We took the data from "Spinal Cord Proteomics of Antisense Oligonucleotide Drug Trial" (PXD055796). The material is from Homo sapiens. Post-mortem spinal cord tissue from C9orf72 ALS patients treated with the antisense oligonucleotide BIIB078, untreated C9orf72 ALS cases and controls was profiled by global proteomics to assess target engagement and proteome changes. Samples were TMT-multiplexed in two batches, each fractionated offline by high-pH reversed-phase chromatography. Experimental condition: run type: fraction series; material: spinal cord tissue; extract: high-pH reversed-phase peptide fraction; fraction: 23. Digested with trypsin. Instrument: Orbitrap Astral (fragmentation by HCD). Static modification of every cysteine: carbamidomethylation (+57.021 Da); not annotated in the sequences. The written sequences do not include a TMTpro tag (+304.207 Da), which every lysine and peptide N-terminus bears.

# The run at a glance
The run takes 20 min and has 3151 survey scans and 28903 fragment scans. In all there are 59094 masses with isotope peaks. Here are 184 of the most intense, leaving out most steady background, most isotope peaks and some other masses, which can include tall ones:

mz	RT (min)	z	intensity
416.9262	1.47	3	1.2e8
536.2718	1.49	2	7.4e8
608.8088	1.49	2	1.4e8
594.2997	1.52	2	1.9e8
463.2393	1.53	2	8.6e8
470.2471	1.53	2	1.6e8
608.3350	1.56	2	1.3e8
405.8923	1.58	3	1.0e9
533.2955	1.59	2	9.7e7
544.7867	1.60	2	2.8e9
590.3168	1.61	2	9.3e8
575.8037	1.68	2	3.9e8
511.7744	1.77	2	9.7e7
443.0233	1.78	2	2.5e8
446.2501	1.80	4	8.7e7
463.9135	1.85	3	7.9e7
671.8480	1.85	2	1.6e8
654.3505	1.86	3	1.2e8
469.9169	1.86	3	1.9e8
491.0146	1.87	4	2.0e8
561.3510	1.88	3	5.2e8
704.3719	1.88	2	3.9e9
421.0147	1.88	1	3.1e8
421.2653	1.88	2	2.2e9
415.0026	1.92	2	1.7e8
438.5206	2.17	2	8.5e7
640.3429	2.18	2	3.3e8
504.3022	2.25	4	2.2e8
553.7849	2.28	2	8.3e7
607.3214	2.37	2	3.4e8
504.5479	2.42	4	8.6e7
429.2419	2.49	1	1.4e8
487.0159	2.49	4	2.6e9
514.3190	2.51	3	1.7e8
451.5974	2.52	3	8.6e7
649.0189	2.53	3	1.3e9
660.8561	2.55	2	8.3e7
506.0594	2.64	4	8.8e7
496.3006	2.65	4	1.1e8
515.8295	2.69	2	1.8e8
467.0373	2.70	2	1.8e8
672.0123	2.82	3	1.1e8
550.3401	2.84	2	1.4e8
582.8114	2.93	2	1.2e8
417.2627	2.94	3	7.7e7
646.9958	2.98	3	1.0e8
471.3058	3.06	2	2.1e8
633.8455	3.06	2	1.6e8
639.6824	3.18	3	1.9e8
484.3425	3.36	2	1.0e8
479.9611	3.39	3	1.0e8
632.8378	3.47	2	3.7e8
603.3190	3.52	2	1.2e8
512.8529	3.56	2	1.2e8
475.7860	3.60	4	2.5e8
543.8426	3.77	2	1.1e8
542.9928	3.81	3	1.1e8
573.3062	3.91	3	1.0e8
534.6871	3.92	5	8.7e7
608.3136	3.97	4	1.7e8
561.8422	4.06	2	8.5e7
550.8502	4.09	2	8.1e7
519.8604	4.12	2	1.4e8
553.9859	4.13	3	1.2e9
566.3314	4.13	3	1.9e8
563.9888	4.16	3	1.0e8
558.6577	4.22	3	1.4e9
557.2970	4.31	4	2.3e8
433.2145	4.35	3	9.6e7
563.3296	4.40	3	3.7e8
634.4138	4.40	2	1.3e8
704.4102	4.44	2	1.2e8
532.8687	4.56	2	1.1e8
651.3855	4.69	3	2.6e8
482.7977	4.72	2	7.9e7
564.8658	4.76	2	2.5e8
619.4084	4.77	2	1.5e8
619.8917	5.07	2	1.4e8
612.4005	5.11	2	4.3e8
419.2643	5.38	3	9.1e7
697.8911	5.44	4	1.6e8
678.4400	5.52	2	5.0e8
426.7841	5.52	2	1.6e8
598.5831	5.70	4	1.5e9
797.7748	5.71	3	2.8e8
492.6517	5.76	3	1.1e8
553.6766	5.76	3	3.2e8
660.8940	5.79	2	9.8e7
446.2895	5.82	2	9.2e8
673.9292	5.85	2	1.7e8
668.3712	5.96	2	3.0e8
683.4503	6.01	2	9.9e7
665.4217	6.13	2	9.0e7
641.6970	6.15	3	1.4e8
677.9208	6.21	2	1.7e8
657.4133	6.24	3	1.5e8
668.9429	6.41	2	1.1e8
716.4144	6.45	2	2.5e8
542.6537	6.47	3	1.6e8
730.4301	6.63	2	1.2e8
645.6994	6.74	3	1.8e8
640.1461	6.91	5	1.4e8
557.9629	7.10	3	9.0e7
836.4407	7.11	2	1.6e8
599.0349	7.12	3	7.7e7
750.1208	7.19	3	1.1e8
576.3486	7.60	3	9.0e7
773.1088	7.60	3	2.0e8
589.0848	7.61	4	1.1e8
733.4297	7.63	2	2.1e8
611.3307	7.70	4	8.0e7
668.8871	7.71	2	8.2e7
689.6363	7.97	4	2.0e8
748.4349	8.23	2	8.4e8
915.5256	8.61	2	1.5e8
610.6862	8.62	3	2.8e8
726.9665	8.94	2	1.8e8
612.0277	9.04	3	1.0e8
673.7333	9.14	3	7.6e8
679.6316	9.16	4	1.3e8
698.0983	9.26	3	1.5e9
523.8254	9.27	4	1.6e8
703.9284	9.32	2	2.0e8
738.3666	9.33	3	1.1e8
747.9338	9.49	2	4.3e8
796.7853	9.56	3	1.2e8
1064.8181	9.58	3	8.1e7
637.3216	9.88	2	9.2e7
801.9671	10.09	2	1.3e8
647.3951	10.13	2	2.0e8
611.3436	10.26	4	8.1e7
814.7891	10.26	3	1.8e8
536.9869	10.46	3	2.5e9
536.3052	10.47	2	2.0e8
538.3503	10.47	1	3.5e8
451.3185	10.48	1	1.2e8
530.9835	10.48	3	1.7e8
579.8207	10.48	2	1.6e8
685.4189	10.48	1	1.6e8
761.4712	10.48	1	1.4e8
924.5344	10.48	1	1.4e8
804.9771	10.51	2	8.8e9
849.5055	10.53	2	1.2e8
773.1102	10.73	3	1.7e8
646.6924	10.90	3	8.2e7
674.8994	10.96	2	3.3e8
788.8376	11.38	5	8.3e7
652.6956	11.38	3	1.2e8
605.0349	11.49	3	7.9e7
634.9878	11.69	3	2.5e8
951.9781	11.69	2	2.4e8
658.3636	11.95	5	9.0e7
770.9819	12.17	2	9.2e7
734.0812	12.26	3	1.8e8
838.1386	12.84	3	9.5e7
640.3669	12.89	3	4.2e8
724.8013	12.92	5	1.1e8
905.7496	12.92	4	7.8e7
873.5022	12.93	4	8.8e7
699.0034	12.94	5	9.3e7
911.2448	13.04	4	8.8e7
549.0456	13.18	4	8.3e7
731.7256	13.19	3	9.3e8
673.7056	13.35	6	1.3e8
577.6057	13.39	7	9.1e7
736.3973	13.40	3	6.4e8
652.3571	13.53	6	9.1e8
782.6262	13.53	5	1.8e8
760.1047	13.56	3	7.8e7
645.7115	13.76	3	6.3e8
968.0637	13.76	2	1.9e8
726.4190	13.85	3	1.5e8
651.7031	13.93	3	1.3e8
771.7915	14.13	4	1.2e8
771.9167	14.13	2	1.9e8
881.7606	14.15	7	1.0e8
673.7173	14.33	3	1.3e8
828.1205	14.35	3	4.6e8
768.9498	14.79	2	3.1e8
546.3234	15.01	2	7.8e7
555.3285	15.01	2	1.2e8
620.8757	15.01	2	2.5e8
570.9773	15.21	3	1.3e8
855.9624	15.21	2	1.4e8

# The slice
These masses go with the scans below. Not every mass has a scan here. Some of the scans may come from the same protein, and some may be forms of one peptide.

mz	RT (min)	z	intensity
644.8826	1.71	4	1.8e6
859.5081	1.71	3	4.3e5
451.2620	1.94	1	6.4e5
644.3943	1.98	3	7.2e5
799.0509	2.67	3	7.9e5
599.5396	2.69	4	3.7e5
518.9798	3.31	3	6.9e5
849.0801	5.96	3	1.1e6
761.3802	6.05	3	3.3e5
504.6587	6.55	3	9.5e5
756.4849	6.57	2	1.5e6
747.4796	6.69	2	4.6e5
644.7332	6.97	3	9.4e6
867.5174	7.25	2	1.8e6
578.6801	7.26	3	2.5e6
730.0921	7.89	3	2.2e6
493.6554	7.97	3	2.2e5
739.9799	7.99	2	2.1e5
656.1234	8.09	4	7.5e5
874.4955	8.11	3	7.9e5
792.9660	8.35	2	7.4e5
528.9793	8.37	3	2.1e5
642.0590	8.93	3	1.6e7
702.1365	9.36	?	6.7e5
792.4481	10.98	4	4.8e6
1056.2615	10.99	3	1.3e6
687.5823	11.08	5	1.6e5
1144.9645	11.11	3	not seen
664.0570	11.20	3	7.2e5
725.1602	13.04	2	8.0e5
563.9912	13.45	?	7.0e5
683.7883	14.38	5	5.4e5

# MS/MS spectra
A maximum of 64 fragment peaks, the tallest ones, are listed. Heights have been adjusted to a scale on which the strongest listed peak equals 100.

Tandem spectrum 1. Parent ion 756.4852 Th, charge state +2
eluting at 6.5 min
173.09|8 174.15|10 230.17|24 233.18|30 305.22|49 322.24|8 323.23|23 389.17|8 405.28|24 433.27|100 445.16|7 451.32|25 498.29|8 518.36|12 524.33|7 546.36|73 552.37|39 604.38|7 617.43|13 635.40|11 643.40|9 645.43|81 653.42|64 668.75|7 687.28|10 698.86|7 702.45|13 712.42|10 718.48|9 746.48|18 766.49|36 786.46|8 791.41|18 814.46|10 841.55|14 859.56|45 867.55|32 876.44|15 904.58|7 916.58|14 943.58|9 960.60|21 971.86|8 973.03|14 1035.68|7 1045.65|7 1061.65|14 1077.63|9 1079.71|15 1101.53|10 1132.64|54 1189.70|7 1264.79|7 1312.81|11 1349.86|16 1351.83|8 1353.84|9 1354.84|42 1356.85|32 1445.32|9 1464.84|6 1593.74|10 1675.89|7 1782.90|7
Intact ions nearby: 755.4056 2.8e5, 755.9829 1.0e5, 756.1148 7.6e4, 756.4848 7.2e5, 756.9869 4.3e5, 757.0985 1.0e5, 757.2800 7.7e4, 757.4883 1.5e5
Ions assigned: y1 451.32; y2 552.37; y3 653.42; y4 766.49; y5 867.55; y7 1079.71; b1 433.27; b2 546.36; b3 645.43; b4 746.48; b5 859.56; b6 960.60; b7 1061.65; y3-H2O 635.40; b5-H2O 841.55; b6-NH3 943.58; a1 405.28; a2 518.36; a3 617.43; a4 718.48; intact tag 305.22
Proposed peptides: {"QLVTITTK": "99%"}
Source protein: ARF GTPase-activating protein GIT2 (GIT2, Q14161)

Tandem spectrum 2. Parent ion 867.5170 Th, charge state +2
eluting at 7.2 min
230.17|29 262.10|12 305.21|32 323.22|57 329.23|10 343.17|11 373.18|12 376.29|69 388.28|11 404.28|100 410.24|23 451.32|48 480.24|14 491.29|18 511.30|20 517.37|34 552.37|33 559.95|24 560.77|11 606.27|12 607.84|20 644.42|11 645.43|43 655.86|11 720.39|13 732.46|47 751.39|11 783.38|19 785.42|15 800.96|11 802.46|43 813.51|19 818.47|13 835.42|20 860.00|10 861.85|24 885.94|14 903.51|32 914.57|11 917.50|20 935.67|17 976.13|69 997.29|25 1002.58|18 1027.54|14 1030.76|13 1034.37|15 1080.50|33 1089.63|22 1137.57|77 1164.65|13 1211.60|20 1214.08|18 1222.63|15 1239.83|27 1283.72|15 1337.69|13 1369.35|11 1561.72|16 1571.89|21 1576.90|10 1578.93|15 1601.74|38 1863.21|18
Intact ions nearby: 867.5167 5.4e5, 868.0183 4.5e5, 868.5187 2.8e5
Ions assigned: y1 451.32; y2 552.37; y4 802.46; y5 903.51; y6 1002.58; y7 1089.63; b1 404.28; b2 517.37; b3 645.43; b4 732.46; b9 1283.72; y4-NH3 785.42; b5-H2O 813.51; b6-H2O 914.57; b8-H2O 1164.65; a1 376.29; intact tag 305.21
Proposed peptides: {"VIQSVTSYTK": "99%"}
Source protein: Auxilin (DNAJC6, O75061)

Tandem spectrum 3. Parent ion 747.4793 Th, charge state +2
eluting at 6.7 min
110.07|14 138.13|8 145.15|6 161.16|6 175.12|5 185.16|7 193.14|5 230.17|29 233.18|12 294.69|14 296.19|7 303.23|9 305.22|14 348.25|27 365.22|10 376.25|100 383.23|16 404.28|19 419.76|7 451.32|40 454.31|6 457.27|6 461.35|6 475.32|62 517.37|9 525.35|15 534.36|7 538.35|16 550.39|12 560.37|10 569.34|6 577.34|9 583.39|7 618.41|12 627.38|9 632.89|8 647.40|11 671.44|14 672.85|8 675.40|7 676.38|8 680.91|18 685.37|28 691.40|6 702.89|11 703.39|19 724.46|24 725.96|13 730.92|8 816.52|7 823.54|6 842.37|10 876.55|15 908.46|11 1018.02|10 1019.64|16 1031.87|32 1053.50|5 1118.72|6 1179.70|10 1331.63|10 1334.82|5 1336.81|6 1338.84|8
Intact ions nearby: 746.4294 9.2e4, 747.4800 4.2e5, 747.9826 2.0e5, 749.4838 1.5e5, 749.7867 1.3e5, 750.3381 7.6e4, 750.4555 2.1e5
Ions assigned: y1 451.32; y2 538.35; y4 724.46; y5 823.54; y7 1019.64; y8 1118.72; b1 376.25; b2 475.32; b4 671.44; a1 348.25; VPV internal 296.19; PVVS internal 383.23
Proposed peptides: {"AVPVVSVSK": "99%"}
Source protein: Mast/stem cell growth factor receptor Kit (KIT, P10721)

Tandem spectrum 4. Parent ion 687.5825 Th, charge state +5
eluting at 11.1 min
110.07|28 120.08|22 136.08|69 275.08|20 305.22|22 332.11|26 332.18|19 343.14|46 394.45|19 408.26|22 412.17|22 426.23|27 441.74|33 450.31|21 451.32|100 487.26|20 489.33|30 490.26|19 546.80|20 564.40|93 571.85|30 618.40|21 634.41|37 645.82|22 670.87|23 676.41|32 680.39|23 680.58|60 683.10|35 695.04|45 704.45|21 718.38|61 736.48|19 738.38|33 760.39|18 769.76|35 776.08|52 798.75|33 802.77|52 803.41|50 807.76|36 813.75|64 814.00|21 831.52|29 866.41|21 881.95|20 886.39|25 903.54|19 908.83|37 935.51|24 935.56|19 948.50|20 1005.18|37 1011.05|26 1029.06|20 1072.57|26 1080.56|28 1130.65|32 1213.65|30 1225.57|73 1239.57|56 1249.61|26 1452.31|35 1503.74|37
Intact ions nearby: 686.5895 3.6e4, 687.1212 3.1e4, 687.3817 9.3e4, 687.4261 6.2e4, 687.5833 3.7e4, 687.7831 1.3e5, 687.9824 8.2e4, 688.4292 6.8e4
Ions assigned: y1 451.32; y2 564.40; y4 736.48; b2 489.33; b5 831.52; y10-H2O 2+ 680.39; imm. Y 136.08; intact tag 305.22
Proposed peptides: {"AIQLTYNPDESSKPNMIDAATLK picked at isotope +1": "55%"}
Source protein: Fibrinogen gamma chain (FGG, P02679), if the peptide is right

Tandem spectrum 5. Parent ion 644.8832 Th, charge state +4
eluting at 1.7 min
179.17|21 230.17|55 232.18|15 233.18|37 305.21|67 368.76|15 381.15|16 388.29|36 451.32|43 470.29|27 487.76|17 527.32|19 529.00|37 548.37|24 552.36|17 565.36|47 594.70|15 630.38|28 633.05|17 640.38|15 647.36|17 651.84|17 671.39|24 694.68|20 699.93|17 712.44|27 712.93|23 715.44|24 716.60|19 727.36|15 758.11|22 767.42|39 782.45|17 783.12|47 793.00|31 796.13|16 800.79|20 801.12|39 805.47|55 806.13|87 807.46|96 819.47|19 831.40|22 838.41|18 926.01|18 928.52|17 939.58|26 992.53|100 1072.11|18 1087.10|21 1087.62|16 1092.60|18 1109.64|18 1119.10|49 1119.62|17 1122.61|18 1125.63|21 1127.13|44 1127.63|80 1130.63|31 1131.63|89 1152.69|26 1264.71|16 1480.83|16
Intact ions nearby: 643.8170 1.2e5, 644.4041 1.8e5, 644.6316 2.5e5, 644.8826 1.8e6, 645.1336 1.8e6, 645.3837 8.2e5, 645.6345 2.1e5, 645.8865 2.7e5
Ions assigned: y1 451.32; y2 565.36; y4 767.42; y6 992.53; y7 2+ 712.93; y10 2+ 819.47; b3 939.58; b3 2+ 470.29; b5 2+ 527.32; b6 1152.69; b7 2+ 793.00; b7 3+ 529.00; b10 3+ 633.05; b11 3+ 671.39; y6-H2O 2+ 487.76; y9-NH3 2+ 782.45; precursor-H2O 4+ 640.38; intact tag 305.21
Proposed peptides: {"KSDGGVKPQSN[Deamidated]NK": "95%"}
Source protein: Isoform 9 of Calcium/calmodulin-dependent protein kinase type II subunit gamma (CAMK2G, Q13555-9)

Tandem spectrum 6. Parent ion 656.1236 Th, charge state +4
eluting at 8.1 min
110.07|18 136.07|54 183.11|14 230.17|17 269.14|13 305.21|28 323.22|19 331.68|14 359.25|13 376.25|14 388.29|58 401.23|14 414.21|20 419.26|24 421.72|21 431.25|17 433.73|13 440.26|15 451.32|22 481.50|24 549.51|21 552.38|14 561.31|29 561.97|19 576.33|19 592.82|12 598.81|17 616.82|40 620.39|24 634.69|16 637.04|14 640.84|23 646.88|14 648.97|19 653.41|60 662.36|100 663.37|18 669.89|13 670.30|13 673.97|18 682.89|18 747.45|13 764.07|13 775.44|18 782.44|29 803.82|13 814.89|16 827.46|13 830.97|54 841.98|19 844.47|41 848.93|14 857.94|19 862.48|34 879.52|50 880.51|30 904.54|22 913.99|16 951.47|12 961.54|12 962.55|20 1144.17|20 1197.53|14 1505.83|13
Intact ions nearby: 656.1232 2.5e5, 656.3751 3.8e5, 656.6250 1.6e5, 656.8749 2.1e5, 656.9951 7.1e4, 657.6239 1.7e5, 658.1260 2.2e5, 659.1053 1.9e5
Ions assigned: y1 451.32; y3 653.41; y5 879.52; y9 2+ 830.97; y10 2+ 880.51; b1 419.26; b3 662.36; b4 775.44; b5 862.48; b6 961.54; y5-H2O 2+ 431.25; b5-H2O 844.47; a4 747.45; YADK internal 782.44; imm. Y 136.07; intact tag 305.21
Proposed peptides: {"NWGLSVYADKPETTK": "99%"}
Source protein: Alpha-1-acid glycoprotein 1 (ORM1, P02763)

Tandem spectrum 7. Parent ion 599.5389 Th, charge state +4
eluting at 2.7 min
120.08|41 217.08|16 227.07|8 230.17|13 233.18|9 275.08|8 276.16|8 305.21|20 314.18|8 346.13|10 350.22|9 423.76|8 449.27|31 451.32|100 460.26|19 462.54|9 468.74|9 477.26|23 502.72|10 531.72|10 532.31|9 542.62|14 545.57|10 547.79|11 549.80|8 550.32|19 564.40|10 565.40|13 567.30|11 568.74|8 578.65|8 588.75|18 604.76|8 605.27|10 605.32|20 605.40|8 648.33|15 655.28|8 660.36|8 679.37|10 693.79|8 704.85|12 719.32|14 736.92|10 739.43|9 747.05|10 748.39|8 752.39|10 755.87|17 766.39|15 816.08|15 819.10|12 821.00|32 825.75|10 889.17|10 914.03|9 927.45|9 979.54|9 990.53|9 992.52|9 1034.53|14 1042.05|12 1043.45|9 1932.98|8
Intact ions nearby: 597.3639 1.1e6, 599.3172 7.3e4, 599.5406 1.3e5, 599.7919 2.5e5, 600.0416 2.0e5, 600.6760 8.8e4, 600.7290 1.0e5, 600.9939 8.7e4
Ions assigned: y1 451.32; y2 564.40; b2 449.27; b3 550.32; b4 679.37; b5 766.39; y6-H2O 1034.53; b3-H2O 532.31; b5-H2O 748.39; TED internal 346.13; intact tag 305.21
Proposed peptides: {"GSTESCNTTTEDEDLK": "90%"}
Source protein: Isoform 9 of Calcium/calmodulin-dependent protein kinase type II subunit gamma (CAMK2G, Q13555-9) (or a close relative)

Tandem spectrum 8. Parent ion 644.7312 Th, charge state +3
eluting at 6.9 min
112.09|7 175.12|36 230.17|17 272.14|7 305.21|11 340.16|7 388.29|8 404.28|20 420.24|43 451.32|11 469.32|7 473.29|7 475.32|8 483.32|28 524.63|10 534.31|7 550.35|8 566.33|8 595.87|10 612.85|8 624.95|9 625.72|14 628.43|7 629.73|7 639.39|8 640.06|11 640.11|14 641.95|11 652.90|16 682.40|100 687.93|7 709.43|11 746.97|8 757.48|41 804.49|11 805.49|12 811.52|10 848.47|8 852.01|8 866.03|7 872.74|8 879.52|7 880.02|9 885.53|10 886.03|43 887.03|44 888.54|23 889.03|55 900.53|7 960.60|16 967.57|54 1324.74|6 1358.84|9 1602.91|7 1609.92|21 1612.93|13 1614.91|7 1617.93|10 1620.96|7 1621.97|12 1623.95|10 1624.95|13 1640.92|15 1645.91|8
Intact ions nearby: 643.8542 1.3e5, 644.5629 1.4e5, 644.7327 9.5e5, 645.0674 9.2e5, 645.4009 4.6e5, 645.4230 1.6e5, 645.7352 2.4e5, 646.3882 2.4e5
Ions assigned: y1 175.12; y8 967.57; b1 420.24; b3 2+ 483.32; b5 2+ 595.87; b6 2+ 652.90; b7 2+ 709.43; y2-NH3 272.14; PQN internal 340.16; PQNLL internal 566.33; imm. R-NH3 112.09; intact tag 305.21
Proposed peptides: {"DLKPQNLLINR": "98%"}
Source protein: Cyclin-dependent kinase 5 (CDK5, Q00535)

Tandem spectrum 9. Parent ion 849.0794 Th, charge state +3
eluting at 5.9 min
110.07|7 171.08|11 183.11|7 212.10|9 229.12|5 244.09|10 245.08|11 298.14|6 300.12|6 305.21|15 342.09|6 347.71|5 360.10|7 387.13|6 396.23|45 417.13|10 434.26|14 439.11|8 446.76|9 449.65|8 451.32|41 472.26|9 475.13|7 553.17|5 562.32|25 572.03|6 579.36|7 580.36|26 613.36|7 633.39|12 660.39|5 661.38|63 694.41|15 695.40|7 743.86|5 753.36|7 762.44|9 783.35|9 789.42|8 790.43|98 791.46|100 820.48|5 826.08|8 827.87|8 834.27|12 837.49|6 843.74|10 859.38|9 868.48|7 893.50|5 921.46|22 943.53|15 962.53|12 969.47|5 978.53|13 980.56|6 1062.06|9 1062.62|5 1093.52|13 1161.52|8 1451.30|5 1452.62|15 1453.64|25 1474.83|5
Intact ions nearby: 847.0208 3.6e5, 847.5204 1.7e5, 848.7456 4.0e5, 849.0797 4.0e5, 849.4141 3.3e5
Ions assigned: no ion series assigned
Proposed peptides: no reliable match

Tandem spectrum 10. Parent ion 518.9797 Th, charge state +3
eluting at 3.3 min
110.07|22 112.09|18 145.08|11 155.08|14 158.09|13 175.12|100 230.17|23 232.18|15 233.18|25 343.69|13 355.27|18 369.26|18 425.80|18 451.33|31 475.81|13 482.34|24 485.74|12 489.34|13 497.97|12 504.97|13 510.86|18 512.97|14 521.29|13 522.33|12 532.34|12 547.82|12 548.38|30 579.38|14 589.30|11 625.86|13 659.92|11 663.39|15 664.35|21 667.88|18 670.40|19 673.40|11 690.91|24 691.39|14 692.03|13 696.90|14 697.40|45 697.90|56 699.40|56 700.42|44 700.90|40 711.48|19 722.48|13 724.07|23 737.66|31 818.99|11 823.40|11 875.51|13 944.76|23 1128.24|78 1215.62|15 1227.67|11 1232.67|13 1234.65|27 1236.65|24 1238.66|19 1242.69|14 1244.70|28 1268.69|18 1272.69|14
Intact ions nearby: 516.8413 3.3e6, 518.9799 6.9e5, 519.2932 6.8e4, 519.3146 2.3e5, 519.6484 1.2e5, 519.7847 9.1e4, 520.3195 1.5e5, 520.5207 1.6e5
Ions assigned: y1 175.12; b1 2+ 369.26; b2 2+ 425.80; b3 2+ 482.34; b4 2+ 510.86; b7 2+ 690.91; y1-NH3 158.09; precursor-H2O 3+ 512.97; imm. R-NH3 112.09
Proposed peptides: {"KLIGNMDR": "95%"}
Source protein: PX domain-containing protein kinase-like protein (PXK, Q7Z7A4)

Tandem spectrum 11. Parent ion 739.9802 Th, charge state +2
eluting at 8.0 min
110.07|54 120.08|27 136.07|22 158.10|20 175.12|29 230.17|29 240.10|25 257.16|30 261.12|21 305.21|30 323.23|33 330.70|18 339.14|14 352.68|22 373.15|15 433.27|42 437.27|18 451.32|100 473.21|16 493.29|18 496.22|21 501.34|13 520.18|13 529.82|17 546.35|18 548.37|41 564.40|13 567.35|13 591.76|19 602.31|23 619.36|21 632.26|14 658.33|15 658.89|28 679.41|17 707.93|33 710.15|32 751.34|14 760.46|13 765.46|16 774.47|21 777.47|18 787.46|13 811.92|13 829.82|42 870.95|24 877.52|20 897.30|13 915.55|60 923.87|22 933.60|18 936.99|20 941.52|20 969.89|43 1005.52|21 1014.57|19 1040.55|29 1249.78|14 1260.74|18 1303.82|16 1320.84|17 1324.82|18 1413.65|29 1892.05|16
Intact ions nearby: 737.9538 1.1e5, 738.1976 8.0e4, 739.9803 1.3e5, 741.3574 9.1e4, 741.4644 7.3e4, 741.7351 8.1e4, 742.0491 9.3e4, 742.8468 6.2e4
Ions assigned: y1 451.32; y2 564.40; y5 933.60; b1 433.27; b2 546.35; b5 915.55; intact tag 305.21
Proposed peptides: {"QLQQLLK": "45%", "QLQQILK": "45%"}
The sequence fits with Ile and with Leu.
Source protein: CDK-activating kinase assembly factor MAT1 (MNAT1, P51948) (or a close relative)

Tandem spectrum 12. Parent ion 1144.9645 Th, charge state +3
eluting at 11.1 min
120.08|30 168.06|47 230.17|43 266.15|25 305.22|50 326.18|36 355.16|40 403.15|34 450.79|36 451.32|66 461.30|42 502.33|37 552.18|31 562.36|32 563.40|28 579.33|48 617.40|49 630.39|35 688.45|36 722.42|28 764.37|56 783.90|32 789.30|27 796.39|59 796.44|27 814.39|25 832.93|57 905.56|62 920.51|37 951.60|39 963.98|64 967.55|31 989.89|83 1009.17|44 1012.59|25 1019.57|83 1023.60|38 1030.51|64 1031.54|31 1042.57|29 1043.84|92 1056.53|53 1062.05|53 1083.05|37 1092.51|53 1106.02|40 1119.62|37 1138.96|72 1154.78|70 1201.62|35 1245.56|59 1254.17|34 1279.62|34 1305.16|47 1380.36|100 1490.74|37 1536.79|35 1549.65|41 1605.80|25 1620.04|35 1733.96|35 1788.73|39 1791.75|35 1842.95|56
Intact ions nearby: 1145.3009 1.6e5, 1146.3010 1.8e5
Ions assigned: y1 451.32; y11 2+ 905.56; b3 617.40; b11 1536.79; b12-H2O 1605.80; b13-H2O 2+ 1019.57; b18-NH3 2+ 1305.16; precursor-H2O 3+ 1138.96
Proposed peptides: {"AIQLTYNPDESSKPNMIDAATLK": "25%"}
Source protein: Fibrinogen gamma chain (FGG, P02679), if the peptide is right

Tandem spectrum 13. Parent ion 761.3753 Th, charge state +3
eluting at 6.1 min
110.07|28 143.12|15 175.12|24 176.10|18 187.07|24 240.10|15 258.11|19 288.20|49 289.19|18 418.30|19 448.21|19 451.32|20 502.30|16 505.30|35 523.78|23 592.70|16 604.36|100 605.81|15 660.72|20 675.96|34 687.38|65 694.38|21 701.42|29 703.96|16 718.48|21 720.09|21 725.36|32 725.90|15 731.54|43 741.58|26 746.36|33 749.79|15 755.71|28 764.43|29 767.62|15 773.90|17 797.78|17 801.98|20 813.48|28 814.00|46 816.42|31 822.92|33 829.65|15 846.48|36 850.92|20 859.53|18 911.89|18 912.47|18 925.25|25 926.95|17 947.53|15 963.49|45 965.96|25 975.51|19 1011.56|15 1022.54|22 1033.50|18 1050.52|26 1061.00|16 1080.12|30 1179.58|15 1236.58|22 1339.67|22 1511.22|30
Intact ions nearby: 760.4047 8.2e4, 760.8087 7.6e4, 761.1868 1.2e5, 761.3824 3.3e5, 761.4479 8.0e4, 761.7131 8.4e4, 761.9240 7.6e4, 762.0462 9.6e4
Ions assigned: y1 175.12; y2 288.20; y4 502.30; y6 687.38; y7 816.42; y8 963.49; y9 1050.52; y10 1179.58; y11 1236.58; b2 505.30; b3 604.36; b6 846.48; b7 975.51; y9-NH3 1033.50; precursor-NH3 3+ 755.71; EAG-H2O internal 240.10; EAG internal 258.11
Proposed peptides: {"EAVGGQEAGESFEGQVDLR": "99%"}
Source protein: Apolipoprotein B receptor (APOBR, Q0VD83)

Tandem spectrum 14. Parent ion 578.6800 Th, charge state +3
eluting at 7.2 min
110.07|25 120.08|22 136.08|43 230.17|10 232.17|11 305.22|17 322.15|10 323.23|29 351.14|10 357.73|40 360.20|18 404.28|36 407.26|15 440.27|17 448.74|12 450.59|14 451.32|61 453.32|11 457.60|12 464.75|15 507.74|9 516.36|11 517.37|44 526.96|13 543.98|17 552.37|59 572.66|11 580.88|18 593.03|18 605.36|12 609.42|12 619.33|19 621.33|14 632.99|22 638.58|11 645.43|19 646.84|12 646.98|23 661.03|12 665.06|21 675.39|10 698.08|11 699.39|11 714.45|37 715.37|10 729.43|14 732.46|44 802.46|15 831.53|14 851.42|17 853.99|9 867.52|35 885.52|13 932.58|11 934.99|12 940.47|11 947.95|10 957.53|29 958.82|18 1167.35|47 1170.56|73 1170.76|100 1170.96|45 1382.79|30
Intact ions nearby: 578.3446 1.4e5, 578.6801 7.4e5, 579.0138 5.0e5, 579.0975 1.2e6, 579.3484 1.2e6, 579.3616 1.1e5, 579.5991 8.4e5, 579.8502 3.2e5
The same neutral mass as scan 2, in a different charge state and at about the same time. Shared peaks include that scan's b1, b2, b3, b4, y1, y2 and y4.
Ions assigned: y1 451.32; y2 552.37; y4 802.46; b1 404.28; b2 517.37; b3 645.43; b4 732.46; b5 831.53; b6 932.58; b4-H2O 714.45; precursor 2+ 867.52; imm. Y 136.08
Proposed peptides: {"VIQSVTSYTK": "99%"}
Source protein: Auxilin (DNAJC6, O75061)

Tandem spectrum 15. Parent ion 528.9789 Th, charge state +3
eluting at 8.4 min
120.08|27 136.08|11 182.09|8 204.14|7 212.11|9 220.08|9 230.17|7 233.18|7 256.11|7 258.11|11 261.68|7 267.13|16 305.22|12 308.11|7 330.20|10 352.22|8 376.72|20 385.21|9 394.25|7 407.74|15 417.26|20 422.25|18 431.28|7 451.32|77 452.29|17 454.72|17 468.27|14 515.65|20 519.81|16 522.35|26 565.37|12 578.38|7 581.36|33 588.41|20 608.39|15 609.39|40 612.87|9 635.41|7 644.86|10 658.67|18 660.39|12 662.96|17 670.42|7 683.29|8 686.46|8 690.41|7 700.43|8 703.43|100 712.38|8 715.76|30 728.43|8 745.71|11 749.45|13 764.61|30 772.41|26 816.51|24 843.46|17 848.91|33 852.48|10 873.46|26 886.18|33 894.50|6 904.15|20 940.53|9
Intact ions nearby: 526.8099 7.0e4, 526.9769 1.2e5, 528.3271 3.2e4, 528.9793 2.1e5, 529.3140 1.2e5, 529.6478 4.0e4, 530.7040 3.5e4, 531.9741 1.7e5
Ions assigned: y1 451.32; y2 522.35; y2 2+ 261.68; y3 609.39; y4 2+ 385.21; b3 588.41; b4 703.43; b5 816.51; intact tag 305.22
Proposed peptides: {"LGLDICSAK": "99%"}
Source protein: Trans-3-hydroxy-L-proline dehydratase (L3HYPDH, Q96EM0)

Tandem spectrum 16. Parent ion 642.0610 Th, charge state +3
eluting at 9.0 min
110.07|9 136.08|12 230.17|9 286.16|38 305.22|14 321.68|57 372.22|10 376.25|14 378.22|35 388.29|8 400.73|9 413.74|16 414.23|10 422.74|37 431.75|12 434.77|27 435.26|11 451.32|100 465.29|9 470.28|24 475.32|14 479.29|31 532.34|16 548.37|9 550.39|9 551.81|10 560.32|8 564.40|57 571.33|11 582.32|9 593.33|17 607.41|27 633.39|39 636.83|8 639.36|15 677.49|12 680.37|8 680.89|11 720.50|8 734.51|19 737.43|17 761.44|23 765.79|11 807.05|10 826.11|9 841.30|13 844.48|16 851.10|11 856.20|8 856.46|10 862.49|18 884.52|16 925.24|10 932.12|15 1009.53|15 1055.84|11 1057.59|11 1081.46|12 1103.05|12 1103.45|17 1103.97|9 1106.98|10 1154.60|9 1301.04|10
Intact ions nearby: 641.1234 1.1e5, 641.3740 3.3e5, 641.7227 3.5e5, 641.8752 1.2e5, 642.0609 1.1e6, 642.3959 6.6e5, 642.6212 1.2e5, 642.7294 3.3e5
Ions assigned: y1 451.32; y2 564.40; y3 677.49; y4 734.51; b1 376.25; b2 475.32; b3 532.34; b4 633.39; b5 761.44; b6 862.49; b6-H2O 844.48; intact tag 305.22
Proposed peptides: {"AVGTQTLSGAGLLK": "99%"}
Source protein: Sorting nexin-1 (SNX1, Q13596)

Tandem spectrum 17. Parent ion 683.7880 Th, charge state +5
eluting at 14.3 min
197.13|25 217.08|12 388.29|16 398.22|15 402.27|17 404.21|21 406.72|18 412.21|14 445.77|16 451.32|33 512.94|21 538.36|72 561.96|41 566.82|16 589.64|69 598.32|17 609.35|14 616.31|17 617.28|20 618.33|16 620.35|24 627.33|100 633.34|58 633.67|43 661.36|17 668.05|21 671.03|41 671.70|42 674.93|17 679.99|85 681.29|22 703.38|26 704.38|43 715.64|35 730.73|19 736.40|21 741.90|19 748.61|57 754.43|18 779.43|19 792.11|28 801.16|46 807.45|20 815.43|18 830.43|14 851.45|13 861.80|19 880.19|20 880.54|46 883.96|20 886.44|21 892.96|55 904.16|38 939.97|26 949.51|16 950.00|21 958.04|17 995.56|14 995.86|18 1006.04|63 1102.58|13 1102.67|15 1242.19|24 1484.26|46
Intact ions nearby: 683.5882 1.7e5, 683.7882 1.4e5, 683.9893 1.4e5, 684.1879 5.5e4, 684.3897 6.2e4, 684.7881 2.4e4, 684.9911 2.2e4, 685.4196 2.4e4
Ions assigned: y1 451.32; y2 538.36; y4 754.43; y7 995.56; b7 2+ 704.38; b8 3+ 512.94; b9 3+ 561.96; b10 2+ 892.96; b11 2+ 949.51; b11 3+ 633.34; b12 2+ 1006.04; b12 3+ 671.03; b13 3+ 703.38; b14 3+ 736.40; b3-H2O 618.33; b10-H2O 2+ 883.96; precursor-H2O 5+ 679.99; b11 2+ M+1 950.00
Proposed peptides: {"AMESHKDEFTIIPVLVGALSESK picked at isotope +1": "99%"}
Source protein: Protein MEMO1 (MEMO1, Q9Y316)

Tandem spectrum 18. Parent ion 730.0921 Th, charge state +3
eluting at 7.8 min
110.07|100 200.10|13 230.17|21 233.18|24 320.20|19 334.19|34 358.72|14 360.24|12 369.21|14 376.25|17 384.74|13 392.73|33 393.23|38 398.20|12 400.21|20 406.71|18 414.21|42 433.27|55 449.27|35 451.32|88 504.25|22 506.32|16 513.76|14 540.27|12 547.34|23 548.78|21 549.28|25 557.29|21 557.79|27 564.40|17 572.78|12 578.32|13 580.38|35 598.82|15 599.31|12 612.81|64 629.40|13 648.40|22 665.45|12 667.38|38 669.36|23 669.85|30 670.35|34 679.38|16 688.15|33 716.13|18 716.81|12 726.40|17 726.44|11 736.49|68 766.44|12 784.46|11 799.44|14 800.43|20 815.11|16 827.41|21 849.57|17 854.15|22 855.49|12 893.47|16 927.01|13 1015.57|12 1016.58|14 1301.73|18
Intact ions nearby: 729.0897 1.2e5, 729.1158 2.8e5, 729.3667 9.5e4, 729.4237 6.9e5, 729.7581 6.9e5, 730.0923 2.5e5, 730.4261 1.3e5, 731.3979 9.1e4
Ions assigned: y1 451.32; y2 564.40; y3 665.45; y4 736.49; y5 849.57; b1 376.25; b2 433.27; b4 667.38; b4 2+ 334.19; b5 827.41; b5 2+ 414.21; b8 2+ 548.78; b9 2+ 612.81; b10 2+ 669.36; b7-H2O 2+ 504.25; AQ internal 200.10; PTAQ internal 398.20; imm. H 110.07; b8 2+ M+1 549.28
Proposed peptides: {"AGPHCPTAQLIATLK picked at isotope +2": "99%"}
Source protein: Platelet factor 4 (PF4, P02776) (or a close relative)

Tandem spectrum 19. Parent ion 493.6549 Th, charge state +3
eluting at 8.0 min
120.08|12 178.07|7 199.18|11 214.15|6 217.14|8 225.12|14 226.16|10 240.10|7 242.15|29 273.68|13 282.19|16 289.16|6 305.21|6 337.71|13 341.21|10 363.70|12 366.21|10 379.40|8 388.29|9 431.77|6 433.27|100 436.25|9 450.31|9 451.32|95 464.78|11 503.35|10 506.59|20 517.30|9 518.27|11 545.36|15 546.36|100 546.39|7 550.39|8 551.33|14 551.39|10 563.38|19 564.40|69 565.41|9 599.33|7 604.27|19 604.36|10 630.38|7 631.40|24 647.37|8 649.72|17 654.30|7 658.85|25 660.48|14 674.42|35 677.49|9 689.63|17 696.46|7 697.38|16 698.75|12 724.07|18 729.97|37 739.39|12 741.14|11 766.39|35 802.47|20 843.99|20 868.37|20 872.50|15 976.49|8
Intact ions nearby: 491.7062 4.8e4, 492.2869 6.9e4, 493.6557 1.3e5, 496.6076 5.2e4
Ions assigned: y1 451.32; y1 2+ 226.16; y2 564.40; y3 677.49; b1 433.27; b2 546.36; b3 674.42; b4 802.47; y2-H2O 546.39; intact tag 305.21
Proposed peptides: {"QLQQLLK": "50%", "QLQQILK": "50%"}
The sequence fits with Ile and with Leu.
Source protein: CDK-activating kinase assembly factor MAT1 (MNAT1, P51948) (or a close relative)

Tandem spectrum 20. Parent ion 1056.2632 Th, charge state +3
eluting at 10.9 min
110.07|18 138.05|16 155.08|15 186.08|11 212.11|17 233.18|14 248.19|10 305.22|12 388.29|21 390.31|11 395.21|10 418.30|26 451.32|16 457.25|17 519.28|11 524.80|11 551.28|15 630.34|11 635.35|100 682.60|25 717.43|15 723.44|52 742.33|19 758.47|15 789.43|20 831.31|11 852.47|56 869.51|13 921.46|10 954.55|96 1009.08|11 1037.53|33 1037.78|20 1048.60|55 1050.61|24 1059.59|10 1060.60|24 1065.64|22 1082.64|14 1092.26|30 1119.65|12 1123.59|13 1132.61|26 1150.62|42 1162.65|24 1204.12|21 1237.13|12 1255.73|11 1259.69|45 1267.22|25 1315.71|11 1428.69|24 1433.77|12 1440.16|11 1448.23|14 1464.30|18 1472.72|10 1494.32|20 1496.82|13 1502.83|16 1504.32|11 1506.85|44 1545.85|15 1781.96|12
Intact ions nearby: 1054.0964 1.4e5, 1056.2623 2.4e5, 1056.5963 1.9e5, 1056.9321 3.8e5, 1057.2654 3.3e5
Ions assigned: y1 451.32; y5 723.44; y6 852.47; y8 1048.60; y8 2+ 524.80; y9 1162.65; y10 1259.69; y10 2+ 630.34; y14 2+ 1009.08; y15 2+ 1065.64; b1 418.30; b3 635.35; b5 789.43; b7 1037.53; b8 1150.62; b12 2+ 954.55; b8-H2O 1132.61; a1 390.31; precursor-NH3 3+ 1050.61; PG internal 155.08; PEVK internal 758.47; intact tag 305.22
Proposed peptides: {"LGCPGFTLPEVKPNPVEGGASK": "99%"}
Source protein: Glutamate--cysteine ligase catalytic subunit (GCLC, P48506)

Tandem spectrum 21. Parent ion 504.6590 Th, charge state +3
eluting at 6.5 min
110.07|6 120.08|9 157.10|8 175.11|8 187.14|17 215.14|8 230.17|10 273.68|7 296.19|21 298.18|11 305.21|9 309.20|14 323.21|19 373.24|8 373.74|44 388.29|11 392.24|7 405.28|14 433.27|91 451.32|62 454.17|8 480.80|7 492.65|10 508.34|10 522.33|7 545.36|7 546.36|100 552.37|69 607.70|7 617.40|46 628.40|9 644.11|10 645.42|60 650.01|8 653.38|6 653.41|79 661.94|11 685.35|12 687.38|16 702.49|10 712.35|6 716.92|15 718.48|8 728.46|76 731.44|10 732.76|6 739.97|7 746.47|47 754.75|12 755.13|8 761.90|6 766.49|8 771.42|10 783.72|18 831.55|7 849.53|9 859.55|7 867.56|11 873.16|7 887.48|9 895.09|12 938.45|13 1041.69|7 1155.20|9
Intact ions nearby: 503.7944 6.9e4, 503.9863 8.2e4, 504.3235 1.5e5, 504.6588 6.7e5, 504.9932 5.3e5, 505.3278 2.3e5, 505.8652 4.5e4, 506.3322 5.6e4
The same neutral mass as scan 1, in a different charge state and at about the same time. The peaks in common include that scan's b3, b4, b5, y1, y2, y3, y4 and y5.
Ions assigned: y1 451.32; y2 552.37; y3 653.41; y4 766.49; y5 867.56; b1 433.27; b2 546.36; b3 645.42; b4 746.47; b5 859.55; y5-H2O 849.53; b3-NH3 628.40; b4-H2O 728.46; a1 405.28; TI-CO internal 187.14; TI internal 215.14; intact tag 305.21
Proposed peptides: {"QLVTITTK": "99%"}
Source protein: ARF GTPase-activating protein GIT2 (GIT2, Q14161)

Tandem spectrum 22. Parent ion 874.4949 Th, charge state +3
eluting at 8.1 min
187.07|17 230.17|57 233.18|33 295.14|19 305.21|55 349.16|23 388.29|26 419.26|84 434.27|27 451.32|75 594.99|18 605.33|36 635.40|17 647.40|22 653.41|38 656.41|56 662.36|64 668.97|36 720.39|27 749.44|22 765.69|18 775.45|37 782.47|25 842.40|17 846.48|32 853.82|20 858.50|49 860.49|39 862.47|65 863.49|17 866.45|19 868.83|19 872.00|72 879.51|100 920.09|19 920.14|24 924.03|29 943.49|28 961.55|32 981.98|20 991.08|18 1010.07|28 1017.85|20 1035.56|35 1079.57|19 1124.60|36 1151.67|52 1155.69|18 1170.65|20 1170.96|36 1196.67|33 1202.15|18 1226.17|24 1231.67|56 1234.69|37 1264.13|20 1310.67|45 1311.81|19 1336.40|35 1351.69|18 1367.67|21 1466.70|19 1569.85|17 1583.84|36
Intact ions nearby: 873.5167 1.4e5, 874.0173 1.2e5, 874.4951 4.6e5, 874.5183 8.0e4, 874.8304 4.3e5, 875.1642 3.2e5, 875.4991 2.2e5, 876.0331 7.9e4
Same neutral mass as scan 6, in a different charge state and at about the same time. Recurring here: that scan's b1, b3, b4, b5, b6, y1, y3 and y5.
Ions assigned: y1 451.32; y3 653.41; y4 782.47; y5 879.51; y6 1311.81; y6 2+ 656.41; y8 2+ 749.44; y11 2+ 924.03; b1 419.26; b2 605.33; b3 662.36; b4 775.45; b5 862.47; b6 961.55; b7 1124.60; b9 1310.67; b10 2+ 872.00; b13 2+ 1035.56; y3-H2O 635.40; y6-H2O 2+ 647.40; b10-NH3 2+ 863.49; precursor-NH3 3+ 868.83; AD internal 187.07; intact tag 305.21
Proposed peptides: {"NWGLSVYADKPETTK": "99%"}
Source protein: Alpha-1-acid glycoprotein 1 (ORM1, P02763)

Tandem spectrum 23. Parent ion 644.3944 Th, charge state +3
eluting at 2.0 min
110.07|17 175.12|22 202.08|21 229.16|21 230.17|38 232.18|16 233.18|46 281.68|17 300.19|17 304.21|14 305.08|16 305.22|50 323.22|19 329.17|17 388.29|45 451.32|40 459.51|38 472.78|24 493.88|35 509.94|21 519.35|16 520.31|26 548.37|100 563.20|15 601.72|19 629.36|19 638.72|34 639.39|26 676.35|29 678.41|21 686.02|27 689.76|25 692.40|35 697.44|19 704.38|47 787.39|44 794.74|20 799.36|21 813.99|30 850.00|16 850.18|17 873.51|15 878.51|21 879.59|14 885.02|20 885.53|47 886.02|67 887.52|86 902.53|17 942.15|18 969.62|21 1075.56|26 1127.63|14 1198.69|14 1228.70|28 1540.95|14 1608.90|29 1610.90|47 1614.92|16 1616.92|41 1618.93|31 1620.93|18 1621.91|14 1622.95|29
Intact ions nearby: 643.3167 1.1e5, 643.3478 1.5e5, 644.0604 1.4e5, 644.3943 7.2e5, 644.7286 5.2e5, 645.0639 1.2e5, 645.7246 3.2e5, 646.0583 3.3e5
Ions assigned: y1 451.32; y2 548.37; y4 2+ 519.35; b2 520.31; b8 2+ 692.40; y8-H2O 2+ 697.44; b4-H2O 676.35; precursor-NH3 3+ 638.72; intact tag 305.22
Proposed peptides: {"SQSSLSGKPK": "90%"}
Source protein: Bridge-like lipid transfer protein family member 3B (BLTP3B, A0JNW5)

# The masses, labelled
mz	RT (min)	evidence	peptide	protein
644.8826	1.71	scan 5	KSDGGVKPQSN[Deamidated]NK	CAMK2G
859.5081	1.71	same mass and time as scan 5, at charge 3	KSDGGVKPQSN[Deamidated]NK	CAMK2G
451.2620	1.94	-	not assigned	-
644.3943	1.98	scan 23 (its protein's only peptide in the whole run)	SQSSLSGKPK	BLTP3B (rests on one peptide)
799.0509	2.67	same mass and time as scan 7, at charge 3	GSTESCNTTTEDEDLK	CAMK2G (or a close relative)
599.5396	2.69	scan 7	GSTESCNTTTEDEDLK	CAMK2G (or a close relative)
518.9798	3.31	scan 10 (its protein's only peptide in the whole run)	KLIGNMDR	PXK (rests on one peptide)
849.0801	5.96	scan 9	not assigned	-
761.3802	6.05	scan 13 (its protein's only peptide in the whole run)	EAVGGQEAGESFEGQVDLR	APOBR (rests on one peptide)
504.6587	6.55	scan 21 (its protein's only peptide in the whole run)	QLVTITTK	GIT2 (rests on one peptide)
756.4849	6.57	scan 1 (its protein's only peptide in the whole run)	QLVTITTK	GIT2 (rests on one peptide)
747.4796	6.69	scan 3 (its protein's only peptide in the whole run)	AVPVVSVSK	KIT (rests on one peptide)
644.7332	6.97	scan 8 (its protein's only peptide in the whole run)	DLKPQNLLINR	CDK5 (rests on one peptide)
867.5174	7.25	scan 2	VIQSVTSYTK	DNAJC6
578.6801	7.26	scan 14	VIQSVTSYTK	DNAJC6
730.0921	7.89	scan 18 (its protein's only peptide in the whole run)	AGPHCPTAQLIATLK picked at isotope +2	PF4 (or a close relative) (rests on one peptide)
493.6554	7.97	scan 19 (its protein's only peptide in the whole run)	QLQQLLK (I or L uncertain)	MNAT1 (or a close relative) (rests on one peptide)
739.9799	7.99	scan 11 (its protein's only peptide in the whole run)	QLQQLLK (I or L uncertain)	MNAT1 (or a close relative) (rests on one peptide)
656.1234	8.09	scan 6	NWGLSVYADKPETTK	ORM1
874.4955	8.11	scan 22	NWGLSVYADKPETTK	ORM1
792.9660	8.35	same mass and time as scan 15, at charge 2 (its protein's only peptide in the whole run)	LGLDICSAK	L3HYPDH (rests on one peptide)
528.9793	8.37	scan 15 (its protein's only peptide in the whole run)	LGLDICSAK	L3HYPDH (rests on one peptide)
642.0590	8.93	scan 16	AVGTQTLSGAGLLK	SNX1
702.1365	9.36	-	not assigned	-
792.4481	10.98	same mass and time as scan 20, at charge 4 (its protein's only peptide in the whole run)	LGCPGFTLPEVKPNPVEGGASK	GCLC (rests on one peptide)
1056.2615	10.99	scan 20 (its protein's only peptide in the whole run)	LGCPGFTLPEVKPNPVEGGASK	GCLC (rests on one peptide)
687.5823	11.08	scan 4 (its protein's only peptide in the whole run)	AIQLTYNPDESSKPNMIDAATLK picked at isotope +1 (uncertain)	FGG, if the peptide is right (rests on one peptide)
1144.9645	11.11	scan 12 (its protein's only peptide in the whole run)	AIQLTYNPDESSKPNMIDAATLK (only a guess)	FGG, if the peptide is right (rests on one peptide)
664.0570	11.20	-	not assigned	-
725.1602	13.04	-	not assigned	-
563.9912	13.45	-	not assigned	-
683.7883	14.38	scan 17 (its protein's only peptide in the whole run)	AMESHKDEFTIIPVLVGALSESK picked at isotope +1	MEMO1 (rests on one peptide)

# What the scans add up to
- Scans 5 and 7: 2 peptides of Isoform 9 of Calcium/calmodulin-dependent protein kinase type II subunit gamma (CAMK2G, Q13555-9). These scans cover residues 324-336 and 355-370 of its 542 residues. 1 of the peptides could also come from a close relative.